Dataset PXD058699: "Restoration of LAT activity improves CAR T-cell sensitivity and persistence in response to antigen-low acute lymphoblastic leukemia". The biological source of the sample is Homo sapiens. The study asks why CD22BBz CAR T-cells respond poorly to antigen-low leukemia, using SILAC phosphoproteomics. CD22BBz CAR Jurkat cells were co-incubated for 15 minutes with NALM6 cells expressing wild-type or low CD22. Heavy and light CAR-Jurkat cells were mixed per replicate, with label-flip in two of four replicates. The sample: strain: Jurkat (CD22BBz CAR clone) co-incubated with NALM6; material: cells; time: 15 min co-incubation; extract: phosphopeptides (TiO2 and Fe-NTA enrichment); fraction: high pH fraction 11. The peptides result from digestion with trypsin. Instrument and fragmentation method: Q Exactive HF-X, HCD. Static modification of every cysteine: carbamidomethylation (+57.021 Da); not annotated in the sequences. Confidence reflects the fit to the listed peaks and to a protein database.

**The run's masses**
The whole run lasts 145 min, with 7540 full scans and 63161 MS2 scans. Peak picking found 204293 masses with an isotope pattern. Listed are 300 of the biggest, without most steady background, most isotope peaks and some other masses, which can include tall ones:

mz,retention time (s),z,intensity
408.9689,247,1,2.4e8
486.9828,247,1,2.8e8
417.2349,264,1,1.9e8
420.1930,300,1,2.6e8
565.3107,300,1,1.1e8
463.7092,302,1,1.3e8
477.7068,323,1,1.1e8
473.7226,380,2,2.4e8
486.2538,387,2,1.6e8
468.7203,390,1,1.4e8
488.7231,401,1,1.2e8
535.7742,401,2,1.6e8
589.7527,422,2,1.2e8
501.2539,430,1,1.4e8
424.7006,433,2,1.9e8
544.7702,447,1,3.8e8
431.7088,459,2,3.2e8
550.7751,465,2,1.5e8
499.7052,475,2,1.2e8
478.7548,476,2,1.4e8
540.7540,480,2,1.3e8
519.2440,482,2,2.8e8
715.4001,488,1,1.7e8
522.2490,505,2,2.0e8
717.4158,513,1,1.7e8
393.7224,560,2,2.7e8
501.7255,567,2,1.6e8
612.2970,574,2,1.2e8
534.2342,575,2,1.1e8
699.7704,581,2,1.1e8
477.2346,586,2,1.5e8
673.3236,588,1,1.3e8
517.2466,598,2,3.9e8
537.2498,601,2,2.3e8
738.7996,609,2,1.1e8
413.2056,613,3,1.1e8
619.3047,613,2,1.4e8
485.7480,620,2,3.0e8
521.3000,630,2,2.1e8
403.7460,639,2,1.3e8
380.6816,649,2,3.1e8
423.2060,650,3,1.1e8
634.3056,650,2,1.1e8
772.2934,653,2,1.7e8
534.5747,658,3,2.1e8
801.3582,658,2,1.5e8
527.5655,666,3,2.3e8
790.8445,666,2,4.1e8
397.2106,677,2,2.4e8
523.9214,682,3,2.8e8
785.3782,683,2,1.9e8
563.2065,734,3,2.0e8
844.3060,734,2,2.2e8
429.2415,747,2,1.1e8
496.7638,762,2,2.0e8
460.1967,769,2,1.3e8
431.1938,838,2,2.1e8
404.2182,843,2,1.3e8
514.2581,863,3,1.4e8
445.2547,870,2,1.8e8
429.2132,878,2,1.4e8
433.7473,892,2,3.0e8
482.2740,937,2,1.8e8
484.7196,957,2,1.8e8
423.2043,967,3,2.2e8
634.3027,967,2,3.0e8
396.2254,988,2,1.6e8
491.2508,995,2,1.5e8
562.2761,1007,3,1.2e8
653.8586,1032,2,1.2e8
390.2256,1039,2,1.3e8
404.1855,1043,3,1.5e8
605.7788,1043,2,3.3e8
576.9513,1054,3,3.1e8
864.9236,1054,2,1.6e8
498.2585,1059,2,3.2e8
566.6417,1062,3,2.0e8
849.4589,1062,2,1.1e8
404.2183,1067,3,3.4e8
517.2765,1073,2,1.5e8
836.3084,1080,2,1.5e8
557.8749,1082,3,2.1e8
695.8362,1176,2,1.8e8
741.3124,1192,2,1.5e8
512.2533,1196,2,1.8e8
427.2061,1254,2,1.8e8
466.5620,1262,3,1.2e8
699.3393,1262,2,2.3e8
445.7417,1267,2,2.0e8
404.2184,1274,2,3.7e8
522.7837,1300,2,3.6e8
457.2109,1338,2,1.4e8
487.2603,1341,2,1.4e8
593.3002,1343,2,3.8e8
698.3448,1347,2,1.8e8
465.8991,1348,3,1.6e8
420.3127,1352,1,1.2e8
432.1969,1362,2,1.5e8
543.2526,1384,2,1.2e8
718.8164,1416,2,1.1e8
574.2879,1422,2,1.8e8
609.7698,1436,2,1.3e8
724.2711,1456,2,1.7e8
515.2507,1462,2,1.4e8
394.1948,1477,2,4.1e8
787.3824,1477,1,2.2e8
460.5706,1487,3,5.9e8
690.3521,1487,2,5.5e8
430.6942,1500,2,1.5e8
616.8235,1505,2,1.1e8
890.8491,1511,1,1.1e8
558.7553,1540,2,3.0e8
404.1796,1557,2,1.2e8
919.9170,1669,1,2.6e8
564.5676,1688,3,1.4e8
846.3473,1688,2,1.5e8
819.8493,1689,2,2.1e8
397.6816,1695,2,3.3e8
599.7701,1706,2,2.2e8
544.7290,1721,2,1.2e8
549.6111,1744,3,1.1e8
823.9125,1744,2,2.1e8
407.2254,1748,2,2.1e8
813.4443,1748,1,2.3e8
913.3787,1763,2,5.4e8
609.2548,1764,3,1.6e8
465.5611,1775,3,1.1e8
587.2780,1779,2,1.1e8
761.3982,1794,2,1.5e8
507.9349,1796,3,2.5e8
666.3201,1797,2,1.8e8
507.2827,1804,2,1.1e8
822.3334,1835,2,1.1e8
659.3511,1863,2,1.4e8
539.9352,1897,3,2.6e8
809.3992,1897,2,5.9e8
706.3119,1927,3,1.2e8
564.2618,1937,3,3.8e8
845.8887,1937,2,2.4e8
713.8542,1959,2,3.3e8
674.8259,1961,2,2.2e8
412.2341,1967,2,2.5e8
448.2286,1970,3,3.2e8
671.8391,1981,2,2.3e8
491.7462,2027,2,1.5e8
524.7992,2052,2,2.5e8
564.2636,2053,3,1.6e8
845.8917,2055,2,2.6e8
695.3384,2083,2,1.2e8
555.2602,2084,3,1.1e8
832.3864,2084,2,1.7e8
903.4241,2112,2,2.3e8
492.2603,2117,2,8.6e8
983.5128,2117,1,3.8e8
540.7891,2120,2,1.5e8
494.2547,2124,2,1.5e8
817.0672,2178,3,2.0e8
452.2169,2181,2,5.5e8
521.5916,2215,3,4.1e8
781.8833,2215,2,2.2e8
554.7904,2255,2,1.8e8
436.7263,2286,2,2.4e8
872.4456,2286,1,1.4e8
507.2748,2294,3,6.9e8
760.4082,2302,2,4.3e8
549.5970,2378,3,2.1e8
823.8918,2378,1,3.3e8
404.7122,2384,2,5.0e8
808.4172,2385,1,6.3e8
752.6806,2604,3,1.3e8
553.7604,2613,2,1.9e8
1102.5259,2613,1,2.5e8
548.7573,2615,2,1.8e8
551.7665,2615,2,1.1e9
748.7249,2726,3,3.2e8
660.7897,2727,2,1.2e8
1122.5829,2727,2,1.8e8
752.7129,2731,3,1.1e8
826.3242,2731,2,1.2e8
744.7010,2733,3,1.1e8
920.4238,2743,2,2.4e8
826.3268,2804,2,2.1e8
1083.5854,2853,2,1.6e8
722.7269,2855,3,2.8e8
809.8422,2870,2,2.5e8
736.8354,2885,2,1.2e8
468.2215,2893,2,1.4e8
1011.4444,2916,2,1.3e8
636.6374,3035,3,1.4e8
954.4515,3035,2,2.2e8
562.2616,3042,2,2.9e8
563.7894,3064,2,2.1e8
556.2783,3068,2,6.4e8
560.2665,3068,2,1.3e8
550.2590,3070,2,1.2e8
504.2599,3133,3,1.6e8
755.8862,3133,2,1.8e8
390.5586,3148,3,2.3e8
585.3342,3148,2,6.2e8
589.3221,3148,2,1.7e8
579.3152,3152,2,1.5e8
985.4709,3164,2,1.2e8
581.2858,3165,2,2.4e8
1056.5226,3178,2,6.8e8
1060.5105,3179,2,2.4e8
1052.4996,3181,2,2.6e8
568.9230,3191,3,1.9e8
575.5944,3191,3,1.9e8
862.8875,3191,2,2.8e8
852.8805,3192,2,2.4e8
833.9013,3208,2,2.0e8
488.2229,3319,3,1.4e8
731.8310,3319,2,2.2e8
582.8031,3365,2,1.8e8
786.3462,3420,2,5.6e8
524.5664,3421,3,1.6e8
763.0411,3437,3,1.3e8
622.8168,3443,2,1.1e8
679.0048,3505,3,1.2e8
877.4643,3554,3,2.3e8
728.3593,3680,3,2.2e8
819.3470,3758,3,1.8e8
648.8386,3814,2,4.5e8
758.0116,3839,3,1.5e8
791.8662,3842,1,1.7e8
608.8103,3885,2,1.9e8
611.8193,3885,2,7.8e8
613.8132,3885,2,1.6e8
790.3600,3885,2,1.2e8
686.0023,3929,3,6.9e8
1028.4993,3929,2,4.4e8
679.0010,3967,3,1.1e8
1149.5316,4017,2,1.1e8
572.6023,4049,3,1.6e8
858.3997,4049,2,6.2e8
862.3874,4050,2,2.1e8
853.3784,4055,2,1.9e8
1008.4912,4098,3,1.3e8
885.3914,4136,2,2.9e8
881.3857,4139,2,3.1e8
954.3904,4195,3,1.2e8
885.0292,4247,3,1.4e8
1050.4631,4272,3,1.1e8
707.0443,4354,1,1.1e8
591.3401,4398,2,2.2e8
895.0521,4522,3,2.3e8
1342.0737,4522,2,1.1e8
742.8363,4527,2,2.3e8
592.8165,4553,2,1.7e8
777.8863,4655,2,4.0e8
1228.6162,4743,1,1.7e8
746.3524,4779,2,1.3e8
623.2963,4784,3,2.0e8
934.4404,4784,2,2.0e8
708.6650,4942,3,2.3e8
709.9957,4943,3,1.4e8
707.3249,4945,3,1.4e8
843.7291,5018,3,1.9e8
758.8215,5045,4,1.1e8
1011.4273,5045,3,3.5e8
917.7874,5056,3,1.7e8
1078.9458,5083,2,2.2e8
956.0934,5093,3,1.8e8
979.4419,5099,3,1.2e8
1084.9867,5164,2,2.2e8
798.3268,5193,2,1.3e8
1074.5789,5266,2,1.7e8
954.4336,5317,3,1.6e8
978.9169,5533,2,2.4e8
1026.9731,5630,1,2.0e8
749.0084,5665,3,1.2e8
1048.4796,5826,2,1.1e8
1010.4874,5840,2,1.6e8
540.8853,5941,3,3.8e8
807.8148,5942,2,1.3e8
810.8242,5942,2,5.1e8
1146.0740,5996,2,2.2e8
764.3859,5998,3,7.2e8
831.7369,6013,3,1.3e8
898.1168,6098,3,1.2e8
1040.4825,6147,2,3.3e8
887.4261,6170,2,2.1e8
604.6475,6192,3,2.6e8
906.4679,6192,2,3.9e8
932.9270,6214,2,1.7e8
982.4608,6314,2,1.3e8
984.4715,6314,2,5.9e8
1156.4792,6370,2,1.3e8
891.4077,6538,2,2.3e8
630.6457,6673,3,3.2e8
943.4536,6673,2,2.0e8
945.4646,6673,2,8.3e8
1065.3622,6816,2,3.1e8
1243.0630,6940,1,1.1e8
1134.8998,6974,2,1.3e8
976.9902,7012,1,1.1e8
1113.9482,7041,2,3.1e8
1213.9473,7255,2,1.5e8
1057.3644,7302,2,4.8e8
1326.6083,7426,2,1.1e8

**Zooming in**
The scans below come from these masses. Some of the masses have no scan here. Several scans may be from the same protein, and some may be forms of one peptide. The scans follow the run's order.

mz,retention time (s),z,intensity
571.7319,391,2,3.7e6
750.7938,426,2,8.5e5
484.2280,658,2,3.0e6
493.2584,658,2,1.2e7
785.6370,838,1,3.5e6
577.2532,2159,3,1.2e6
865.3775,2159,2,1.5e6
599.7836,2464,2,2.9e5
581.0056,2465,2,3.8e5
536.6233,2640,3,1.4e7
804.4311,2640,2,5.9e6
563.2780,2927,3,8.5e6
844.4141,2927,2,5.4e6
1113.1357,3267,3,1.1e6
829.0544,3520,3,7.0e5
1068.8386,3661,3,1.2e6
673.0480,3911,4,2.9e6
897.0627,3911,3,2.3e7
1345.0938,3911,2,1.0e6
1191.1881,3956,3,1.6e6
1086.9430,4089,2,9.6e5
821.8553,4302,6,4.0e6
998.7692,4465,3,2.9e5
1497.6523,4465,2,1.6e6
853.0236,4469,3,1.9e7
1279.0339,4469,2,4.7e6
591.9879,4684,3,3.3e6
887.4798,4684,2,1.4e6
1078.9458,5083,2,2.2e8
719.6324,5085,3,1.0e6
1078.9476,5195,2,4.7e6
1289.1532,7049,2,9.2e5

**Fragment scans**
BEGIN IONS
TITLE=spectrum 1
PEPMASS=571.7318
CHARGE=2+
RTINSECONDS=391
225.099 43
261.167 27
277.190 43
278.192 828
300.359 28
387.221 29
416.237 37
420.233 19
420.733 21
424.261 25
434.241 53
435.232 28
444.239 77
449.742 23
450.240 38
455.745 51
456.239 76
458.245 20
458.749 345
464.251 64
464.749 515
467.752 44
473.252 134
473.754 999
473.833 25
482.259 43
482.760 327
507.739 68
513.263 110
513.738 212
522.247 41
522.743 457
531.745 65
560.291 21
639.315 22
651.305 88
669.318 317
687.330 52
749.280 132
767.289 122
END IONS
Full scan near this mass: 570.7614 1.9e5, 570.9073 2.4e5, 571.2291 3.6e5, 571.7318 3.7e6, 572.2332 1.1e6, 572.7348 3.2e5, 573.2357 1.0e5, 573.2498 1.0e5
Likeliest peptide: SHR(+6)GS(ph)SS(ph)PR(+6)
Confidence: fairly high
Protein: Zinc finger Ran-binding domain-containing protein 2 (ZRANB2, O95218)
Peak annotations:
y2	278.192
b2	225.099
b3	387.221
b4	444.239
y2-NH3	261.167
y4-H3PO4	434.241
b5-H3PO4	513.263
b7-H3PO4	767.289
prec-H3PO4++	522.743

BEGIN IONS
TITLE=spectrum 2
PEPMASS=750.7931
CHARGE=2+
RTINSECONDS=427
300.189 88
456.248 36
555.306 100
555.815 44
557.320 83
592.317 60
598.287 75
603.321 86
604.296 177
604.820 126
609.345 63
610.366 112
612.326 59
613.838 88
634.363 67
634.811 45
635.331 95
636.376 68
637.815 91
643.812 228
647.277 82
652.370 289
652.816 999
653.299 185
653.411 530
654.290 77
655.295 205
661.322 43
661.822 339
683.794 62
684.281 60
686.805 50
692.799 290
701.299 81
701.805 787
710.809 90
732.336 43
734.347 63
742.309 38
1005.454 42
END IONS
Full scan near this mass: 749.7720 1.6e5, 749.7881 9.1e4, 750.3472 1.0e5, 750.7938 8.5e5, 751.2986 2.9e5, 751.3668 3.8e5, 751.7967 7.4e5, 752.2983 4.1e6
Likeliest peptide: no peptide assigned

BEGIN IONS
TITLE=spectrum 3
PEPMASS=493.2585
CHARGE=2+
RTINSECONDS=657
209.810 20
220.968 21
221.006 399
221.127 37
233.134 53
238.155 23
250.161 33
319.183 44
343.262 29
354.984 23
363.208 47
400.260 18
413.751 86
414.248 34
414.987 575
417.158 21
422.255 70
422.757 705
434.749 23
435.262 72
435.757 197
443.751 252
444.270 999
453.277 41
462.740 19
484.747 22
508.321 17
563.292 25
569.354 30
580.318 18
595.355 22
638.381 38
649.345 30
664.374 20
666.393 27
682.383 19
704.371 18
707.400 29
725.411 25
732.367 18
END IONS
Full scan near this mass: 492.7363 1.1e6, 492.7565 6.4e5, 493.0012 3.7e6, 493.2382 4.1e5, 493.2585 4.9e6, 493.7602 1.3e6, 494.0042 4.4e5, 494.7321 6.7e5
Likeliest peptide: SR(+6)S(ph)PER(+6)R(+6)
Confidence: medium
Protein: Zinc finger Ran-binding domain-containing protein 2 (ZRANB2, O95218), if the peptide is right
Peak annotations:
y2	343.262
y4	569.354
b2	250.161
b3	417.158
y5-H3PO4	638.381
b2-NH3	233.134
b3-H3PO4	319.183
b6-H3PO4	707.400
prec-H3PO4++	444.270
prec-NH3++	484.747

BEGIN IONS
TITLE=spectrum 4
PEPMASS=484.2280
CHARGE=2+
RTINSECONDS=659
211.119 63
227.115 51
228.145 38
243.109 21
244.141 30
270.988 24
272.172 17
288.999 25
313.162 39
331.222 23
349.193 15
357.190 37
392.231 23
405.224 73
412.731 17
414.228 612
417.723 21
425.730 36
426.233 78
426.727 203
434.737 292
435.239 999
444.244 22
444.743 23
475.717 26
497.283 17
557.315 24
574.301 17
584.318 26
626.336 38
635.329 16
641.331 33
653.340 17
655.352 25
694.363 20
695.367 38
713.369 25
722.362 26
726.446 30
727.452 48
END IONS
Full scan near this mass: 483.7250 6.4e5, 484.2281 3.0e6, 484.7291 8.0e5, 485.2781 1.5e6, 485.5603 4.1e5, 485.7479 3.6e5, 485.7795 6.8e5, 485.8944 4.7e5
Likeliest peptide: SRS(ph)PERR
Confidence: high
Protein: Zinc finger Ran-binding domain-containing protein 2 (ZRANB2, O95218)
Peak annotations:
y2	331.222
y4	557.315
b2	244.141
y5-H3PO4	626.336
b2-NH3	227.115
b3-H3PO4	313.162
b6-H3PO4	695.367
prec-H3PO4++	435.239
prec-NH3++	475.717

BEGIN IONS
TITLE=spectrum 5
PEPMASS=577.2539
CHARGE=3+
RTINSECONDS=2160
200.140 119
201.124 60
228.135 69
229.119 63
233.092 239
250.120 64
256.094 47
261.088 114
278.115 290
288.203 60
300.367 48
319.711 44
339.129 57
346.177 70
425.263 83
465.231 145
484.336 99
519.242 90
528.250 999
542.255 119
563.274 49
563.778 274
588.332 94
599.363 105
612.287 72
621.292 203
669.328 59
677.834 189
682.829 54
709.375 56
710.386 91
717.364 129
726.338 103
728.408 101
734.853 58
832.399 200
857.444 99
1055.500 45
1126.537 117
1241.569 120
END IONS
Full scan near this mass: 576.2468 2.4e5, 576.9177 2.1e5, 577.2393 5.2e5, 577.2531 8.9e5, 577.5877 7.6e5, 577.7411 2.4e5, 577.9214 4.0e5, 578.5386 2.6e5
Likeliest peptide: YNLDAS(ph)EEEDSNK(+4)K(+4)
Confidence: high
Protein: Zinc finger Ran-binding domain-containing protein 2 (ZRANB2, O95218)
Peak annotations:
y4	484.336
y5	599.363
y6	728.408
y7	857.444
b2	278.115
y10-H3PO4++	563.778
y11-H3PO4	1241.569
y11-H3PO4++	621.292
y12-H3PO4++	677.834
y13-H3PO4++	734.853
b2-NH3	261.088
a2	250.120
internal NL-CO	200.140
internal LD-CO	201.124
internal NL	228.135
internal LD	229.119

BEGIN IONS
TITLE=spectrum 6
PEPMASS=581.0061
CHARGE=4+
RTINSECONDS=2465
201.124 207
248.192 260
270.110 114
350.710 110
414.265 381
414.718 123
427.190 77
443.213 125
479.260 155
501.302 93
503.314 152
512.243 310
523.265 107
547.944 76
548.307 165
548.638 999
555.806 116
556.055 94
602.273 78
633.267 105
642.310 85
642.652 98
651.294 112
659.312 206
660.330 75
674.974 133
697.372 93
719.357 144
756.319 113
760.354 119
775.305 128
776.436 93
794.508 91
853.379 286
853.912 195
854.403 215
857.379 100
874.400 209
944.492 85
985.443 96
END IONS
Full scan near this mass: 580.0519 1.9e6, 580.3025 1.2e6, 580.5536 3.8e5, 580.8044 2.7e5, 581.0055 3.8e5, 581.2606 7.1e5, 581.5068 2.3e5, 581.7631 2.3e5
Likeliest peptide: no peptide assigned

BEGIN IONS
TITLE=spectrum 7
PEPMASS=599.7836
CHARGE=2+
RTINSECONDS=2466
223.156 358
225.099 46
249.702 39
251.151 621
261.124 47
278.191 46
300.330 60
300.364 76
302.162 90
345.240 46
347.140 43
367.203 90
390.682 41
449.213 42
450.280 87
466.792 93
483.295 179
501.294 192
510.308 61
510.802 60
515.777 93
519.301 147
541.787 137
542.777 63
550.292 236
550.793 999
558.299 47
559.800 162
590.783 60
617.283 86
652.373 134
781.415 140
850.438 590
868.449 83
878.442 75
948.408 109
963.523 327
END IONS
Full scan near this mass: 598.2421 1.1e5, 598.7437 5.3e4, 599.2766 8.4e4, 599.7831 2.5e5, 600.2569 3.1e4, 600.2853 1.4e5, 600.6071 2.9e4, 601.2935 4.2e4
Likeliest peptide: HLS(ph)ETALGER(+6)
Confidence: high
Protein: KAT8 regulatory NSL complex subunit 1-like protein (KANSL1L, A0AUZ9)
Peak annotations:
y3	367.203
y6	652.373
y7	781.415
y8	948.408
b2	251.151
y8-H3PO4	850.438
y9-H3PO4	963.523
b4-H3PO4	449.213
a2	223.156
prec-H3PO4++	550.793

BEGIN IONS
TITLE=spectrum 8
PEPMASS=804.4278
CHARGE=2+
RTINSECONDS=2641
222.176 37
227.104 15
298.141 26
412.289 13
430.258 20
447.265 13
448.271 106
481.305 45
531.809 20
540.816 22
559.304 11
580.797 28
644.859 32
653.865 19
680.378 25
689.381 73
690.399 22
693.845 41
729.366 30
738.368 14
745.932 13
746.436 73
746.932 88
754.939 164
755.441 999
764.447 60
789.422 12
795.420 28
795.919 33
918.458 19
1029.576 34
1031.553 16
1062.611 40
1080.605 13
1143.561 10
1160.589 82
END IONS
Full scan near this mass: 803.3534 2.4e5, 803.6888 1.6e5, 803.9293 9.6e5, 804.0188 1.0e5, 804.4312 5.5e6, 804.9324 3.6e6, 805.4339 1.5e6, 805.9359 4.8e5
Likeliest peptide: R(+6)SR(+6)S(ph)PLELEPEAK(+4)
Confidence: fairly high
Next best: R(+6)S(ph)R(+6)SPLELEPEAK(+4) - very low
These differ only in where the modification sits.
Protein: DNA damage-binding protein 2 (DDB2, Q92466)
Peak annotations under the best match:
y2	222.176
y4	448.271
y6	690.399
y9	1029.576
b3	412.289
b6	789.422
b7	918.458
b8	1031.553
b9	1160.589
b9++	580.797
b11++	693.845
b12++	729.366
y4-H2O	430.258
y5-H2O	559.304
b4-H3PO4	481.305
b9-H3PO4	1062.611
b9-NH3	1143.561
b9-H3PO4++	531.809
b11-H3PO4++	644.859
b12-H3PO4++	680.378
prec-H3PO4++	755.441
prec-H2O++	795.420
prec-NH3++	795.919
internal EP	227.104
internal PEA	298.141

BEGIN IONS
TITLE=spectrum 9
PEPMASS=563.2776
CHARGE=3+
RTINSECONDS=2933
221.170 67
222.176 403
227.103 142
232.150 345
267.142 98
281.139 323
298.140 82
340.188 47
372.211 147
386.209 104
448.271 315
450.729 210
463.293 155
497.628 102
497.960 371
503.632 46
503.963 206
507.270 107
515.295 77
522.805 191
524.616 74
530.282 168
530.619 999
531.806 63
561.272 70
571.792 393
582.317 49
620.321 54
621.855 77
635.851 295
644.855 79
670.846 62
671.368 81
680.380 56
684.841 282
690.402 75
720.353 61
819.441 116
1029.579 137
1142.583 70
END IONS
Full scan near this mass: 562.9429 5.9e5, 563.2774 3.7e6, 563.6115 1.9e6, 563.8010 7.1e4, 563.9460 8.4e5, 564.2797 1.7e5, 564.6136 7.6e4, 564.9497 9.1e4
Compared with scan 8, the neutral mass is about 79.97 Da heavier. Shared peaks include that scan's y2, y4, y6 and y9.
Likeliest peptide: R(+6)S(ph)R(+6)S(ph)PLELEPEAK(+4)
Confidence: high
Protein: DNA damage-binding protein 2 (DDB2, Q92466)
Peak annotations:
y2	222.176
y4	448.271
y6	690.402
y7	819.441
y9	1029.579
y9++	515.295
y11-H2O++	670.846
b2-H3PO4	232.150
b4-H3PO4	561.272
b4-H3PO4++	281.139
b6-H3PO4++	386.209
b7-H3PO4++	450.729
b8-H3PO4++	507.270
b9-H3PO4	1142.583
b9-H3PO4++	571.792
b10-H3PO4++	620.321
b11-H3PO4++	684.841
b12-H3PO4++	720.353
prec-H3PO4+++	530.619
internal EP	227.103
internal PEA	298.140
internal PLE	340.188
internal PLELE	582.317

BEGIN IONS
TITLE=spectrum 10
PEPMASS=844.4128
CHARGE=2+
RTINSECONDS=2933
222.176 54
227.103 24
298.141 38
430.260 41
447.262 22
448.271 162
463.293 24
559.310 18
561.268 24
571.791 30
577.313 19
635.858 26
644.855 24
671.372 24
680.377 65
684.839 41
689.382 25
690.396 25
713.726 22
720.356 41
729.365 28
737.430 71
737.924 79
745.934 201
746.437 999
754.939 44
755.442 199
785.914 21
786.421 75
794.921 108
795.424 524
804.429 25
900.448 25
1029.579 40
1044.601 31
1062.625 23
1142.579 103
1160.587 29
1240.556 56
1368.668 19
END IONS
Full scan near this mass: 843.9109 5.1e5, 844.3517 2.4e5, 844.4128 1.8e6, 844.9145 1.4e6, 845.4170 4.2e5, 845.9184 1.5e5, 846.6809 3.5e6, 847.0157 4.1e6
Same neutral mass as scan 9, at another charge and at about the same time. Recurring here: scan 9's y2, y4, y6 and y9.
Likeliest peptide: R(+6)S(ph)R(+6)S(ph)PLELEPEAK(+4)
Confidence: high
Protein: DNA damage-binding protein 2 (DDB2, Q92466)
Peak annotations:
y2	222.176
y4	448.271
y5	577.313
y6	690.396
y9	1029.579
b9	1240.556
y4-H2O	430.260
b4-H3PO4	561.268
b7-H3PO4	900.448
b9-H3PO4	1142.579
b9-H3PO4++	571.791
b11-H3PO4	1368.668
b11-H3PO4++	684.839
b12-H3PO4++	720.356
prec-H3PO4++	795.424
internal PEA	298.141

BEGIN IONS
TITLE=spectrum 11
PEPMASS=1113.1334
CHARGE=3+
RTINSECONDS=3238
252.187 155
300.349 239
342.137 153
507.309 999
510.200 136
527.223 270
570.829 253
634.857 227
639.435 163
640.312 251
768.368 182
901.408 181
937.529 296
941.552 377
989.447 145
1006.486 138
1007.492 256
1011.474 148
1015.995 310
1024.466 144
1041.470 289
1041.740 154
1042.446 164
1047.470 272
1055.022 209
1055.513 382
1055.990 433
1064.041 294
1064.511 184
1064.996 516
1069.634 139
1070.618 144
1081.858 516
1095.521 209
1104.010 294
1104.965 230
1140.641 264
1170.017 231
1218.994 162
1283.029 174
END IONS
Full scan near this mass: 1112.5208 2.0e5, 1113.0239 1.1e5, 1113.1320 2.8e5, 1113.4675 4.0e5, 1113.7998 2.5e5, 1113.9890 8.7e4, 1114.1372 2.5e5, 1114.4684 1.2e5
Likeliest peptide: GTGSGGQLQDLDCSS(ph)S(ph)DDEGAAQNSTK(+4)PSATK(+4)
Confidence: very low
Next best: GTGSGGQLQDLDCS(ph)SS(ph)DDEGAAQNSTK(+4)PSATK(+4) - very low; GTGSGGQLQDLDCS(ph)S(ph)SDDEGAAQNSTK(+4)PSATK(+4) - very low
These differ only in where the modification sits.
Protein: Signal recognition particle receptor subunit alpha (SRPRA, P08240), if the peptide is right
Peak annotations under the best match:
y2	252.187
y5	507.309
y6	639.435
y9	941.552
y11	1140.641
y11++	570.829
y13++	634.857
y22++	1218.994
b10	901.408
y22-H3PO4++	1170.017
b5-H2O	342.137
b7-H2O	527.223
b8-H2O	640.312
b9-H2O	768.368

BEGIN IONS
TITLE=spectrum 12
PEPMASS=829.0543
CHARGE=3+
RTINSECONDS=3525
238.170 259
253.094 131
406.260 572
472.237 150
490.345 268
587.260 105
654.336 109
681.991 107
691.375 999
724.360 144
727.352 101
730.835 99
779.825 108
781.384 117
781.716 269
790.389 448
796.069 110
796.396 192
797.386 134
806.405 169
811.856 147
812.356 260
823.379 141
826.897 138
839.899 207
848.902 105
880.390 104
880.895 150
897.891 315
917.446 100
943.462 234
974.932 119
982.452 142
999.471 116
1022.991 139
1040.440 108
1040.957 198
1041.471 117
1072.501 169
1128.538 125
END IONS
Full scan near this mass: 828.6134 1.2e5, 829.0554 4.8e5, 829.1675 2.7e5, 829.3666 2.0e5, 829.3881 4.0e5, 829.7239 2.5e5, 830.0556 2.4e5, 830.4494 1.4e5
Likeliest peptide: TATS(ph)PK(+4)ETVEEGVEHDPGMPASK(+4)
Confidence: medium
Next best: TAT(ph)SPK(+4)ETVEEGVEHDPGMPASK(+4) - very low; T(ph)ATSPK(+4)ETVEEGVEHDPGMPASK(+4) - very low
These differ only in where the modification sits.
Protein: Histone-lysine N-methyltransferase, H3 lysine-36 specific (NSD1, Q96L73)
Peak annotations under the best match:
y2	238.170
y4	406.260
y7	691.375
y8	806.405
y9	943.462
y9++	472.237
y10	1072.501
b9	999.471
b16++	897.891
b18++	974.932
b19++	1040.440
b9-NH3	982.452
b16-H3PO4++	848.902
prec-H3PO4+++	796.396
prec-NH3+++	823.379
internal HD	253.094

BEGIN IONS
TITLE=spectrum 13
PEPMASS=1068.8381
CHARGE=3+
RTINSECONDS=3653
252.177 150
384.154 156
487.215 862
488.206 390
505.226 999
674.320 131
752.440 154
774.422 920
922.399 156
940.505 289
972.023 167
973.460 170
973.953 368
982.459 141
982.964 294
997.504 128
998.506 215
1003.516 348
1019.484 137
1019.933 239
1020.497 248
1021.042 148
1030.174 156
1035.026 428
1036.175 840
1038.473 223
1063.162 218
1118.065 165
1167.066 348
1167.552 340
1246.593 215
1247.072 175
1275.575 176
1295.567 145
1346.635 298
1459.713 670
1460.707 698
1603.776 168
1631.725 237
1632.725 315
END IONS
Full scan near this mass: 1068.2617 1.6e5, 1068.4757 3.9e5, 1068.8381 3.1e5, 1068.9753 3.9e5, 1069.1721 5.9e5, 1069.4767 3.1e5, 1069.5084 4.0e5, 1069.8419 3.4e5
Likeliest peptide: no peptide assigned

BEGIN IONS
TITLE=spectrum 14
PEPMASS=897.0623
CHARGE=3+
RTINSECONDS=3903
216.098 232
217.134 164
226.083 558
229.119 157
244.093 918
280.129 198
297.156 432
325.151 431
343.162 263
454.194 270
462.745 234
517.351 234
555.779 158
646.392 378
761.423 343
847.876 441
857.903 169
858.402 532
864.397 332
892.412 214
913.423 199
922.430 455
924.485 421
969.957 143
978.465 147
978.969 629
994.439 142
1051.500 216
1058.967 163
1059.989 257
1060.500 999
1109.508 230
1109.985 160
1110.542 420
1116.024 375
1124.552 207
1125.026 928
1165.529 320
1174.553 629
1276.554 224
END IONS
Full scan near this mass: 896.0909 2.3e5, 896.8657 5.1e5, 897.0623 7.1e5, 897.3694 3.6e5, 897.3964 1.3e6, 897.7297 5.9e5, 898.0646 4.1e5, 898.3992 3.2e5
Likeliest peptide: ENVEYIER(+6)EES(ph)DGEYDEFGR(+6)K(+4)
Confidence: high
Protein: Zinc finger Ran-binding domain-containing protein 2 (ZRANB2, O95218)
Peak annotations:
y4	517.351
y5	646.392
y6	761.423
y7	924.485
y7++	462.745
y9	1110.542
y9++	555.779
b2	244.093
b3	343.162
y14-H3PO4++	857.903
y15-H3PO4++	922.430
y16-H3PO4++	978.969
y17-H3PO4++	1060.500
y18-H3PO4++	1125.026
y19-H3PO4++	1174.553
b2-H2O	226.083
b3-H2O	325.151
b4-H2O	454.194
a2	216.098
prec-H3PO4+++	864.397
internal VE	229.119

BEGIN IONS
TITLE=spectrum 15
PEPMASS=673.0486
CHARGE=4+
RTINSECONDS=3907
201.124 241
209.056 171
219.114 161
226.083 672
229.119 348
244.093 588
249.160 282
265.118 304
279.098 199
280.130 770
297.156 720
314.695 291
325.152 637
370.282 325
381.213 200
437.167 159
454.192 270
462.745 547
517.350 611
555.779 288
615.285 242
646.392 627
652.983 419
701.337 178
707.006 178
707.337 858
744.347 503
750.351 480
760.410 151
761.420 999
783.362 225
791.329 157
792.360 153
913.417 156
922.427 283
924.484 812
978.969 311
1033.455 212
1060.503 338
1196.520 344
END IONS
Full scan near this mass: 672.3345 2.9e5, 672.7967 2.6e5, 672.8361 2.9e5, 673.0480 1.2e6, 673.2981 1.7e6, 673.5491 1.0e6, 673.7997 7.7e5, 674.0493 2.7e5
The same neutral mass as scan 14, at another charge and at about the same time. Shared peaks include scan 14's b2, y4, y5, y6, y7, y7++ and y9++.
Likeliest peptide: ENVEYIER(+6)EES(ph)DGEYDEFGR(+6)K(+4)
Confidence: high
Protein: Zinc finger Ran-binding domain-containing protein 2 (ZRANB2, O95218)
Peak annotations:
y3	370.282
y4	517.350
y5	646.392
y6	761.420
y6++	381.213
y7	924.484
y7++	462.745
y9++	555.779
b2	244.093
y5-H2O++	314.695
y15-H3PO4++	922.427
y16-H3PO4++	978.969
y17-H3PO4++	1060.503
b2-H2O	226.083
b3-H2O	325.152
b4-H2O	454.192
internal VE-CO	201.124
internal VE	229.119
internal YD	279.098

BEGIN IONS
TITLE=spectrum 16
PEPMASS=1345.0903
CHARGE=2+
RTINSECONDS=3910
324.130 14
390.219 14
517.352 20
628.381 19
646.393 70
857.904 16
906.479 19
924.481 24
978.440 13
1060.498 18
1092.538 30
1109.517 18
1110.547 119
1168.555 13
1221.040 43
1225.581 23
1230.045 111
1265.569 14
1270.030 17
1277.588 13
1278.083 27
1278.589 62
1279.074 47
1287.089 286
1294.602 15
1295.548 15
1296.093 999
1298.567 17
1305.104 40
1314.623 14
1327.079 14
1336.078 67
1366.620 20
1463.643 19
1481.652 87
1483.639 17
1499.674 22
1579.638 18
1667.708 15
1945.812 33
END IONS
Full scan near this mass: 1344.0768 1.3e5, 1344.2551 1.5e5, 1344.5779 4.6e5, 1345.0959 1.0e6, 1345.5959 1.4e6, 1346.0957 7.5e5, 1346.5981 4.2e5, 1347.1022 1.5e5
The same neutral mass as scan 15, in a different charge state and at about the same time. Recurring here: scan 15's y4, y5 and y7.
Likeliest peptide: ENVEYIER(+6)EES(ph)DGEYDEFGR(+6)K(+4)
Confidence: high
Protein: Zinc finger Ran-binding domain-containing protein 2 (ZRANB2, O95218)
Peak annotations:
y4	517.352
y5	646.393
y7	924.481
y9	1110.547
y10	1225.581
b9	1168.555
b12	1579.638
b20++	1270.030
y5-H2O	628.381
y7-H2O	906.479
y9-H2O	1092.538
y11-H3PO4	1294.602
y14-H3PO4++	857.904
y17-H3PO4++	1060.498
b11-H3PO4	1366.620
b12-H3PO4	1481.652
b14-H3PO4	1667.708
b16-H3PO4	1945.812
b20-H3PO4++	1221.040
prec-H3PO4++	1296.093
prec-H2O++	1336.078

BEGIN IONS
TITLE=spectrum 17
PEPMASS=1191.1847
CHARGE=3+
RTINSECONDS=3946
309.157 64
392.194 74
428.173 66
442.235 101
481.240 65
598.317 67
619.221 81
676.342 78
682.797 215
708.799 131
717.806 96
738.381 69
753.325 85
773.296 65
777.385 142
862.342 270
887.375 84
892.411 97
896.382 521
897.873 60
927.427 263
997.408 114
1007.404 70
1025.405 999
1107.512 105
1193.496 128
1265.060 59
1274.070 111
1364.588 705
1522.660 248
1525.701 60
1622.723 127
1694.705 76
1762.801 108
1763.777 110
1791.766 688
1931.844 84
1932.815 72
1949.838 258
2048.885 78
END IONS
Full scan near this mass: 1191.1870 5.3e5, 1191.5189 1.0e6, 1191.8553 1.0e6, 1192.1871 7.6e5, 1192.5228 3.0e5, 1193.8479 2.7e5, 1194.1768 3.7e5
Likeliest peptide: QQ(deam)EPTTSHDPPQPPEPPSWTDPPQPGAEEAS(ph)R
Confidence: very low
Next best: Q(deam)QEPTTSHDPPQPPEPPSWTDPPQPGAEEAS(ph)R - very low
Protein: SH2B adapter protein 1 (SH2B1, Q9NRF2), if the peptide is right
Peak annotations under the best match:
y13++	717.806
y23++	1274.070
b9	1025.405
y13-H2O++	708.799
y23-H2O++	1265.060
b9-H2O	1007.404

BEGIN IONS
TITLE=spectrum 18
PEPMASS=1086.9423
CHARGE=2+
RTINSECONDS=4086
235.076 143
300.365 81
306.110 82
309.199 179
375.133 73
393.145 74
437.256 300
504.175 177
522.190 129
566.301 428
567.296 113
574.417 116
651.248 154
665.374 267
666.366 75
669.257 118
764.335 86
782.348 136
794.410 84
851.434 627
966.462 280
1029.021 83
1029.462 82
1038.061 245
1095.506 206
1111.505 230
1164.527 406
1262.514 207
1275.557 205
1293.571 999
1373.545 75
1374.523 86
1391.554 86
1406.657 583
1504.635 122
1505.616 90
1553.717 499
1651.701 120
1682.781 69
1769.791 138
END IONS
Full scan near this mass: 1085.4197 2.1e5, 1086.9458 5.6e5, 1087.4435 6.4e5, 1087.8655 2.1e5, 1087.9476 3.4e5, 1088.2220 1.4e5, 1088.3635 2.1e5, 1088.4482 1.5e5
Likeliest peptide: ASM(ox)SEFLES(ph)EDGEVEQQR(+6)
Confidence: high
Protein: Polycomb protein SUZ12 (SUZ12, Q15022)
Peak annotations:
y2	309.199
y3	437.256
y4	566.301
y5	665.374
y6	794.410
y7	851.434
y8	966.462
y9	1095.506
y10	1262.514
y11	1391.554
y12	1504.635
y13	1651.701
b3	306.110
b4	393.145
b5	522.190
b6	669.257
b7	782.348
y10-H3PO4	1164.527
y11-H3PO4	1293.571
y11-H2O	1373.545
y11-NH3	1374.523
y12-H3PO4	1406.657
y13-H3PO4	1553.717
y14-H3PO4	1682.781
y15-H3PO4	1769.791
b4-H2O	375.133
b5-H2O	504.175
b6-H2O	651.248
b7-H2O	764.335
internal SM(ox)	235.076

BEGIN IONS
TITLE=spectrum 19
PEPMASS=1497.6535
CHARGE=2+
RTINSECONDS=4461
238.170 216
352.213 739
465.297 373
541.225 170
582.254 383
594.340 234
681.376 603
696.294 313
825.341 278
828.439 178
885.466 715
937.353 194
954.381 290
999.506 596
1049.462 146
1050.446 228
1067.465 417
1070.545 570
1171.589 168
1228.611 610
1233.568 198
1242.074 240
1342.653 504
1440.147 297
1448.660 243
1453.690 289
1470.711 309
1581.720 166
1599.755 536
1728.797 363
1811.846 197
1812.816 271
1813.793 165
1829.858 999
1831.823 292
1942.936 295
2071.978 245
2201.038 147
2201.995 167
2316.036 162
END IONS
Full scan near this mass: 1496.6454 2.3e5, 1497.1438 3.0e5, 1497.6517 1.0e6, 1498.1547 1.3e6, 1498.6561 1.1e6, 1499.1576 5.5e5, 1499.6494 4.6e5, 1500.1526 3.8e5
Likeliest peptide: GESAS(ph)PANEEITEEQNGTANGFSEINSK(+4)
Confidence: fairly high
Next best: GES(ph)ASPANEEITEEQNGTANGFSEINSK(+4) - very low
These differ only in where the modification sits.
Protein: Polycomb protein SUZ12 (SUZ12, Q15022)
Peak annotations under the best match:
y2	238.170
y3	352.213
y4	465.297
y5	594.340
y6	681.376
y7	828.439
y8	885.466
y9	999.506
y10	1070.545
y11	1171.589
y12	1228.611
y13	1342.653
y14	1470.711
y15	1599.755
y16	1728.797
y17	1829.858
y18	1942.936
y19	2071.978
y23++	1242.074
y14-NH3	1453.690
y17-H2O	1811.846
y17-NH3	1812.816
y23-NH3++	1233.568
b7-H3PO4	582.254
b8-H3PO4	696.294
b9-H3PO4	825.341
b10-H3PO4	954.381
b11-H3PO4	1067.465
prec-H3PO4++	1448.660
internal PANEE	541.225

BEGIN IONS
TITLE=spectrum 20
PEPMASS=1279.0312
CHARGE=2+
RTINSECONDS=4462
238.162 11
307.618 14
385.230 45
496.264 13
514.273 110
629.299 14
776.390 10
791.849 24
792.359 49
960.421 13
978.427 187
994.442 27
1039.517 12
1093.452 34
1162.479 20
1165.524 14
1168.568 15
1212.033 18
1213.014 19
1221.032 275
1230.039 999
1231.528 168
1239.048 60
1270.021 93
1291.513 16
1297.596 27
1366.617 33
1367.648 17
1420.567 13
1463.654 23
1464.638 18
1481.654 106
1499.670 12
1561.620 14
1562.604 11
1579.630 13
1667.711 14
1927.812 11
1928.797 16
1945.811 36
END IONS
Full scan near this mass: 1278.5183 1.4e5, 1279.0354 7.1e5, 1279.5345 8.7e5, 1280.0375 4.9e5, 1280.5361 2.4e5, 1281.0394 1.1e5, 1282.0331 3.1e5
Against scan 14, the neutral mass is about 132.12 Da lighter. Shifted by that mass: scan 14's y4 to 385.230 (y3 here), y5 to 514.273 (y4 here), y6 to 629.299 (y5 here), y7 to 792.359 (y6 here), y9 to 978.427 (y8 here).
Likeliest peptide: ENVEYIER(+6)EES(ph)DGEYDEFGR(+6)
Confidence: high
Protein: Zinc finger Ran-binding domain-containing protein 2 (ZRANB2, O95218)
Peak annotations:
y2	238.162
y3	385.230
y4	514.273
y5	629.299
y6	792.359
y8	978.427
y9	1093.452
b8	1039.517
b9	1168.568
b10	1297.596
b12	1579.630
y4-H2O	496.264
y8-H2O	960.421
y10-H3PO4	1162.479
y11-H3PO4	1291.513
y12-H3PO4	1420.567
y13-H3PO4++	791.849
y16-H3PO4++	994.442
y19-H3PO4++	1165.524
b11-H3PO4	1366.617
b12-H3PO4	1481.654
b12-H2O	1561.620
b12-NH3	1562.604
b14-H3PO4	1667.711
b16-H3PO4	1945.811
prec-H3PO4++	1230.039
prec-H2O++	1270.021

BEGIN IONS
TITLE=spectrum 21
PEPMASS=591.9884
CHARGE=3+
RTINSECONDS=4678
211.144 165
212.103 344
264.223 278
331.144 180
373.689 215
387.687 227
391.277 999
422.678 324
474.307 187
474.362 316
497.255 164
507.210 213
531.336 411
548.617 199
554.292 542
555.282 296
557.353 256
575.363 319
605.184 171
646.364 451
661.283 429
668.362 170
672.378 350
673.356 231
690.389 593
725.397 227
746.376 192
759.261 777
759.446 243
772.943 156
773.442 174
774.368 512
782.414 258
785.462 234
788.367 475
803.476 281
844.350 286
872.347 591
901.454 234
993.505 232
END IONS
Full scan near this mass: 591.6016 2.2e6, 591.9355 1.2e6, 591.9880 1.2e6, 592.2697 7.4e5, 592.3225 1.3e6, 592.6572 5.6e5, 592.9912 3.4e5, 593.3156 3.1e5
Likeliest peptide: IPNTELIHQSS(ph)PLLK(+4)
Confidence: medium
Next best: IPNTELIHQS(ph)SPLLK(+4) - very low
These differ only in where the modification sits.
Protein: DIS3-like exonuclease 1 (DIS3L, Q8TF46)
Peak annotations under the best match:
y2	264.223
y4	474.362
y8	993.505
y8++	497.255
y12++	725.397
y13++	782.414
y14+++	554.292
b2	211.144
b5	555.282
b6	668.362

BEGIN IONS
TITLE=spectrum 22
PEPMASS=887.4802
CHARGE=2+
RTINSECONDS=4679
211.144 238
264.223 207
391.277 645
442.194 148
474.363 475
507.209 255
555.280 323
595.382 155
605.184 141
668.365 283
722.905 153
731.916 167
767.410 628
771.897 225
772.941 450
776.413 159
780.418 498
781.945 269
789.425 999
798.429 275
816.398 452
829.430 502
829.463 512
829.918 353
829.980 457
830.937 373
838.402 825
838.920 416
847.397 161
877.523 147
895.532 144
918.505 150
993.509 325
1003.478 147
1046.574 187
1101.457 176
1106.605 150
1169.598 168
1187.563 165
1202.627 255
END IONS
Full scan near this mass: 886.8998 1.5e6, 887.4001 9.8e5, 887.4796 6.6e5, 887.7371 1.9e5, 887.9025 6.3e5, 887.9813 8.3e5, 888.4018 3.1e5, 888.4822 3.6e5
Likeliest peptide: IPNTELIHQSS(ph)PLLK(+4)
Confidence: medium
Next best: IPNTELIHQS(ph)SPLLK(+4) - very low
These differ only in where the modification sits.
Protein: DIS3-like exonuclease 1 (DIS3L, Q8TF46)
Peak annotations under the best match:
y2	264.223
y4	474.363
y8	993.509
y9	1106.605
y14++	830.937
b2	211.144
b5	555.280
b6	668.365
b8	918.505
b9	1046.574
y8-H3PO4	895.532
y14-H3PO4++	781.945
b11-H3PO4	1202.627
internal PNTE	442.194

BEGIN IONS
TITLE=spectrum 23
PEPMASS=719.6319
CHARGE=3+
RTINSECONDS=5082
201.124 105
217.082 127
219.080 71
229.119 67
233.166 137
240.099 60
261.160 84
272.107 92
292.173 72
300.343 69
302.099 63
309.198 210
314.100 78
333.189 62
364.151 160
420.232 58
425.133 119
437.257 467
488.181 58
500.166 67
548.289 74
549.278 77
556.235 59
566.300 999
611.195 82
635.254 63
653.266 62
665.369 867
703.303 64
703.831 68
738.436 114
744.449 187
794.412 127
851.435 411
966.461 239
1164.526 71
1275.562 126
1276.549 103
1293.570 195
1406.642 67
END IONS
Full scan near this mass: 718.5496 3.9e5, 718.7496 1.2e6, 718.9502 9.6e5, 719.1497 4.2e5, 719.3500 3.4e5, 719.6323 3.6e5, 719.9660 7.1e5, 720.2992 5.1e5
Compared with scan 18, the neutral mass is about 16.00 Da lighter. Recurring here: that scan's y2, y3, y4, y5, y6, y7 and y8. Shifted by that mass: that scan's b6 to 653.266.
Likeliest peptide: ASMSEFLES(ph)EDGEVEQQR(+6)
Confidence: high
Protein: Polycomb protein SUZ12 (SUZ12, Q15022)
Peak annotations:
y2	309.198
y3	437.257
y4	566.300
y5	665.369
y5++	333.189
y6	794.412
y7	851.435
y8	966.461
b6	653.266
y2-NH3	292.173
y3-NH3	420.232
y4-H2O	548.289
y4-NH3	549.278
y10-H3PO4	1164.526
y11-H3PO4	1293.570
y12-H3PO4	1406.642
y12-H3PO4++	703.831
b3-H2O	272.107
b5-H2O	488.181
b6-H2O	635.254
internal EV-CO	201.124
internal SE	217.082
internal SM	219.080
internal EV	229.119
internal FL-CO	233.166
internal FL	261.160
internal EDG	302.099
internal SEF	364.151

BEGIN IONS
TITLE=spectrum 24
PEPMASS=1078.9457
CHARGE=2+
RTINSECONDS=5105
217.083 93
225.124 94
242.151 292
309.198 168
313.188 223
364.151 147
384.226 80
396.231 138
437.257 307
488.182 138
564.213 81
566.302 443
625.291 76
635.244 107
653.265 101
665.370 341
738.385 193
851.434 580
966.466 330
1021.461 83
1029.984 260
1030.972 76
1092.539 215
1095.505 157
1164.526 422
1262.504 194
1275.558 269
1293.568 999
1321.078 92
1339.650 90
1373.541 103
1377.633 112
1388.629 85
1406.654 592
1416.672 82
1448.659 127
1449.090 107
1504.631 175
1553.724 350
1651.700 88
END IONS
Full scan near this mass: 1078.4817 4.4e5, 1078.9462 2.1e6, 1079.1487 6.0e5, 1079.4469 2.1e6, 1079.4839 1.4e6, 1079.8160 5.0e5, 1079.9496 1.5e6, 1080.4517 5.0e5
The same neutral mass as scan 23, in a different charge state and at about the same time. Recurring here: scan 23's b6, y2, y3, y4, y5, y7 and y8.
Likeliest peptide: ASMSEFLES(ph)EDGEVEQQR(+6)
Confidence: high
Protein: Polycomb protein SUZ12 (SUZ12, Q15022)
Peak annotations:
y2	309.198
y3	437.257
y4	566.302
y5	665.370
y7	851.434
y8	966.466
y9	1095.505
y10	1262.504
y12	1504.631
y13	1651.700
b6	653.265
y10-H3PO4	1164.526
y11-H3PO4	1293.568
y11-H2O	1373.541
y12-H3PO4	1406.654
y13-H3PO4	1553.724
b5-H2O	488.182
internal SE	217.083
internal SEF	364.151

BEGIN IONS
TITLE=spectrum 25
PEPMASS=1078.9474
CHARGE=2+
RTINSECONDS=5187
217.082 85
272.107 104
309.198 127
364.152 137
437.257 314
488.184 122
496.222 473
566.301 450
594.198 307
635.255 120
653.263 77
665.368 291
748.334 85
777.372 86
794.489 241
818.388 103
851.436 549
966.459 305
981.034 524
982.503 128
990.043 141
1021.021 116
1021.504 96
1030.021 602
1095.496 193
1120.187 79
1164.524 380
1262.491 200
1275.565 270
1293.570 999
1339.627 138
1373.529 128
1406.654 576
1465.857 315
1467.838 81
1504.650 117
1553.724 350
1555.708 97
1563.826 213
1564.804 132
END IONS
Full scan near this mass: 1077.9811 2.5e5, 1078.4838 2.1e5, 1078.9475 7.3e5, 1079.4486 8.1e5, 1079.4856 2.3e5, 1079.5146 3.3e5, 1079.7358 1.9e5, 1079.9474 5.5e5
The same precursor as scan 24. The peaks in common include that scan's y3, y4, y5, y7, y8, y9, y10 and y12.
Likeliest peptide: ASMSEFLES(ph)EDGEVEQQR(+6)
Confidence: high
Protein: Polycomb protein SUZ12 (SUZ12, Q15022)
Peak annotations:
y2	309.198
y3	437.257
y4	566.301
y5	665.368
y7	851.436
y8	966.459
y9	1095.496
y10	1262.491
y12	1504.650
b6	653.263
y6-NH3	777.372
y10-H3PO4	1164.524
y11-H3PO4	1293.570
y11-H2O	1373.529
y12-H3PO4	1406.654
y13-H3PO4	1553.724
b3-H2O	272.107
b5-H2O	488.184
b6-H2O	635.255
b7-H2O	748.334
internal SE	217.082
internal SEF	364.152

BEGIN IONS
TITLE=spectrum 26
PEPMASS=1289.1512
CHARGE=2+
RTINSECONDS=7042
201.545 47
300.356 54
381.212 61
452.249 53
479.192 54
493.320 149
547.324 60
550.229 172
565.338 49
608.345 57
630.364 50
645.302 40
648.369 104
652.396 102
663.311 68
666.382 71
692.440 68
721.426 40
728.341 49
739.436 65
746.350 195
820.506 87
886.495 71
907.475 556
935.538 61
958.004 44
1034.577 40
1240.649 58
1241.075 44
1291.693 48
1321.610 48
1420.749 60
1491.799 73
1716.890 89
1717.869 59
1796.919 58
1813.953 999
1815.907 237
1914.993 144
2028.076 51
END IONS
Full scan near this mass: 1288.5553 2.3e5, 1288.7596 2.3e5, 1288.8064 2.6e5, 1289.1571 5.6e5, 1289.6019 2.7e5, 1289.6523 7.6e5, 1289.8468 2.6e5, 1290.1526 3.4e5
Likeliest peptide: T(ph)PSLALTPPQAEQEVDVLDVNVR(+6)
Confidence: medium
Next best: TPS(ph)LALTPPQAEQEVDVLDVNVR(+6) - very low
These differ only in where the modification sits.
Protein: Neurogenic locus notch homolog protein 2 (NOTCH2, Q04721)
Peak annotations under the best match:
y4	493.320
y5	608.345
y6	721.426
y7	820.506
y8	935.538
y9	1034.577
y11	1291.693
y12	1420.749
y13	1491.799
y15	1716.890
y16	1813.953
y16++	907.475
y17	1914.993
y17++	958.004
y18	2028.076
b4	479.192
b5	550.229
b6	663.311
y16-NH3	1796.919
b4-H3PO4	381.212
b5-H3PO4	452.249
b6-H3PO4	565.338
b6-H2O	645.302
b7-H3PO4	666.382
b7-H2O	746.350

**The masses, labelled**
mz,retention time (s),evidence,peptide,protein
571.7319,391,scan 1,SHR(+6)GS(ph)SS(ph)PR(+6),ZRANB2
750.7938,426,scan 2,no label,-
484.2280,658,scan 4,SRS(ph)PERR,ZRANB2
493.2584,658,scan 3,SR(+6)S(ph)PER(+6)R(+6) (uncertain),"ZRANB2, if the peptide is right"
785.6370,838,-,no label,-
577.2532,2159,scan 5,YNLDAS(ph)EEEDSNK(+4)K(+4),ZRANB2
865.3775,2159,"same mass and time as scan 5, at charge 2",YNLDAS(ph)EEEDSNK(+4)K(+4),ZRANB2
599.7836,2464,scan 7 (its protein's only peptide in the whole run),HLS(ph)ETALGER(+6),KANSL1L (rests on one peptide)
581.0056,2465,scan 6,no label,-
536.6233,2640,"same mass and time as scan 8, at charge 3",R(+6)SR(+6)S(ph)PLELEPEAK(+4) (site uncertain),DDB2
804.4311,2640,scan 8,R(+6)SR(+6)S(ph)PLELEPEAK(+4) (site uncertain),DDB2
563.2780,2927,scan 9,R(+6)S(ph)R(+6)S(ph)PLELEPEAK(+4),DDB2
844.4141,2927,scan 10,R(+6)S(ph)R(+6)S(ph)PLELEPEAK(+4),DDB2
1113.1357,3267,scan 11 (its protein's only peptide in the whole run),GTGSGGQLQDLDCSS(ph)S(ph)DDEGAAQNSTK(+4)PSATK(+4) (only a guess),"SRPRA, if the peptide is right (rests on one peptide)"
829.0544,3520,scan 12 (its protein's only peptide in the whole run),TATS(ph)PK(+4)ETVEEGVEHDPGMPASK(+4) (site uncertain),NSD1 (rests on one peptide)
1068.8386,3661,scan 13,no label,-
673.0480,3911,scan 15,ENVEYIER(+6)EES(ph)DGEYDEFGR(+6)K(+4),ZRANB2
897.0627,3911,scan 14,ENVEYIER(+6)EES(ph)DGEYDEFGR(+6)K(+4),ZRANB2
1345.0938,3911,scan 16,ENVEYIER(+6)EES(ph)DGEYDEFGR(+6)K(+4),ZRANB2
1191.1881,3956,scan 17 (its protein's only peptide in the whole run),QQ(deam)EPTTSHDPPQPPEPPSWTDPPQPGAEEAS(ph)R (only a guess),"SH2B1, if the peptide is right (rests on one peptide)"
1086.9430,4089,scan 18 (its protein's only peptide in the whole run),ASM(ox)SEFLES(ph)EDGEVEQQR(+6),SUZ12 (rests on one peptide)
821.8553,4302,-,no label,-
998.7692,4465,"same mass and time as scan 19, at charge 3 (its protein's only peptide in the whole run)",GESAS(ph)PANEEITEEQNGTANGFSEINSK(+4) (site uncertain),SUZ12 (rests on one peptide)
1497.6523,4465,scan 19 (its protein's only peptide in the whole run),GESAS(ph)PANEEITEEQNGTANGFSEINSK(+4) (site uncertain),SUZ12 (rests on one peptide)
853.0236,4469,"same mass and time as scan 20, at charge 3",ENVEYIER(+6)EES(ph)DGEYDEFGR(+6),ZRANB2
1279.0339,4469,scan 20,ENVEYIER(+6)EES(ph)DGEYDEFGR(+6),ZRANB2
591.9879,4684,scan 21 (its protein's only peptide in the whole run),IPNTELIHQSS(ph)PLLK(+4) (site uncertain),DIS3L (rests on one peptide)
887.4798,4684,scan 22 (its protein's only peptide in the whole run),IPNTELIHQSS(ph)PLLK(+4) (site uncertain),DIS3L (rests on one peptide)
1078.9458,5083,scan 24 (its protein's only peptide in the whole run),ASMSEFLES(ph)EDGEVEQQR(+6),SUZ12 (rests on one peptide)
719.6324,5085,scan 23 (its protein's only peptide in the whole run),ASMSEFLES(ph)EDGEVEQQR(+6),SUZ12 (rests on one peptide)
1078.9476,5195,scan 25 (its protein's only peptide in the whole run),ASMSEFLES(ph)EDGEVEQQR(+6),SUZ12 (rests on one peptide)
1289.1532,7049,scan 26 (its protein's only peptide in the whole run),T(ph)PSLALTPPQAEQEVDVLDVNVR(+6) (site uncertain),NOTCH2 (rests on one peptide)

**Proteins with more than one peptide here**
- Scans 1, 4, 5, 14, 15, 16 and 20: 5 peptides of Zinc finger Ran-binding domain-containing protein 2 (ZRANB2, O95218). These scans cover residues 110-130, 183-196, 262-270 and 305-311 of its 330 residues. Scan 3 may belong here too.
- Scans 18, 19, 23, 24 and 25: 2 peptides of Polycomb protein SUZ12 (SUZ12, Q15022). These scans cover residues 538-555 and 691-718 of its 739 residues.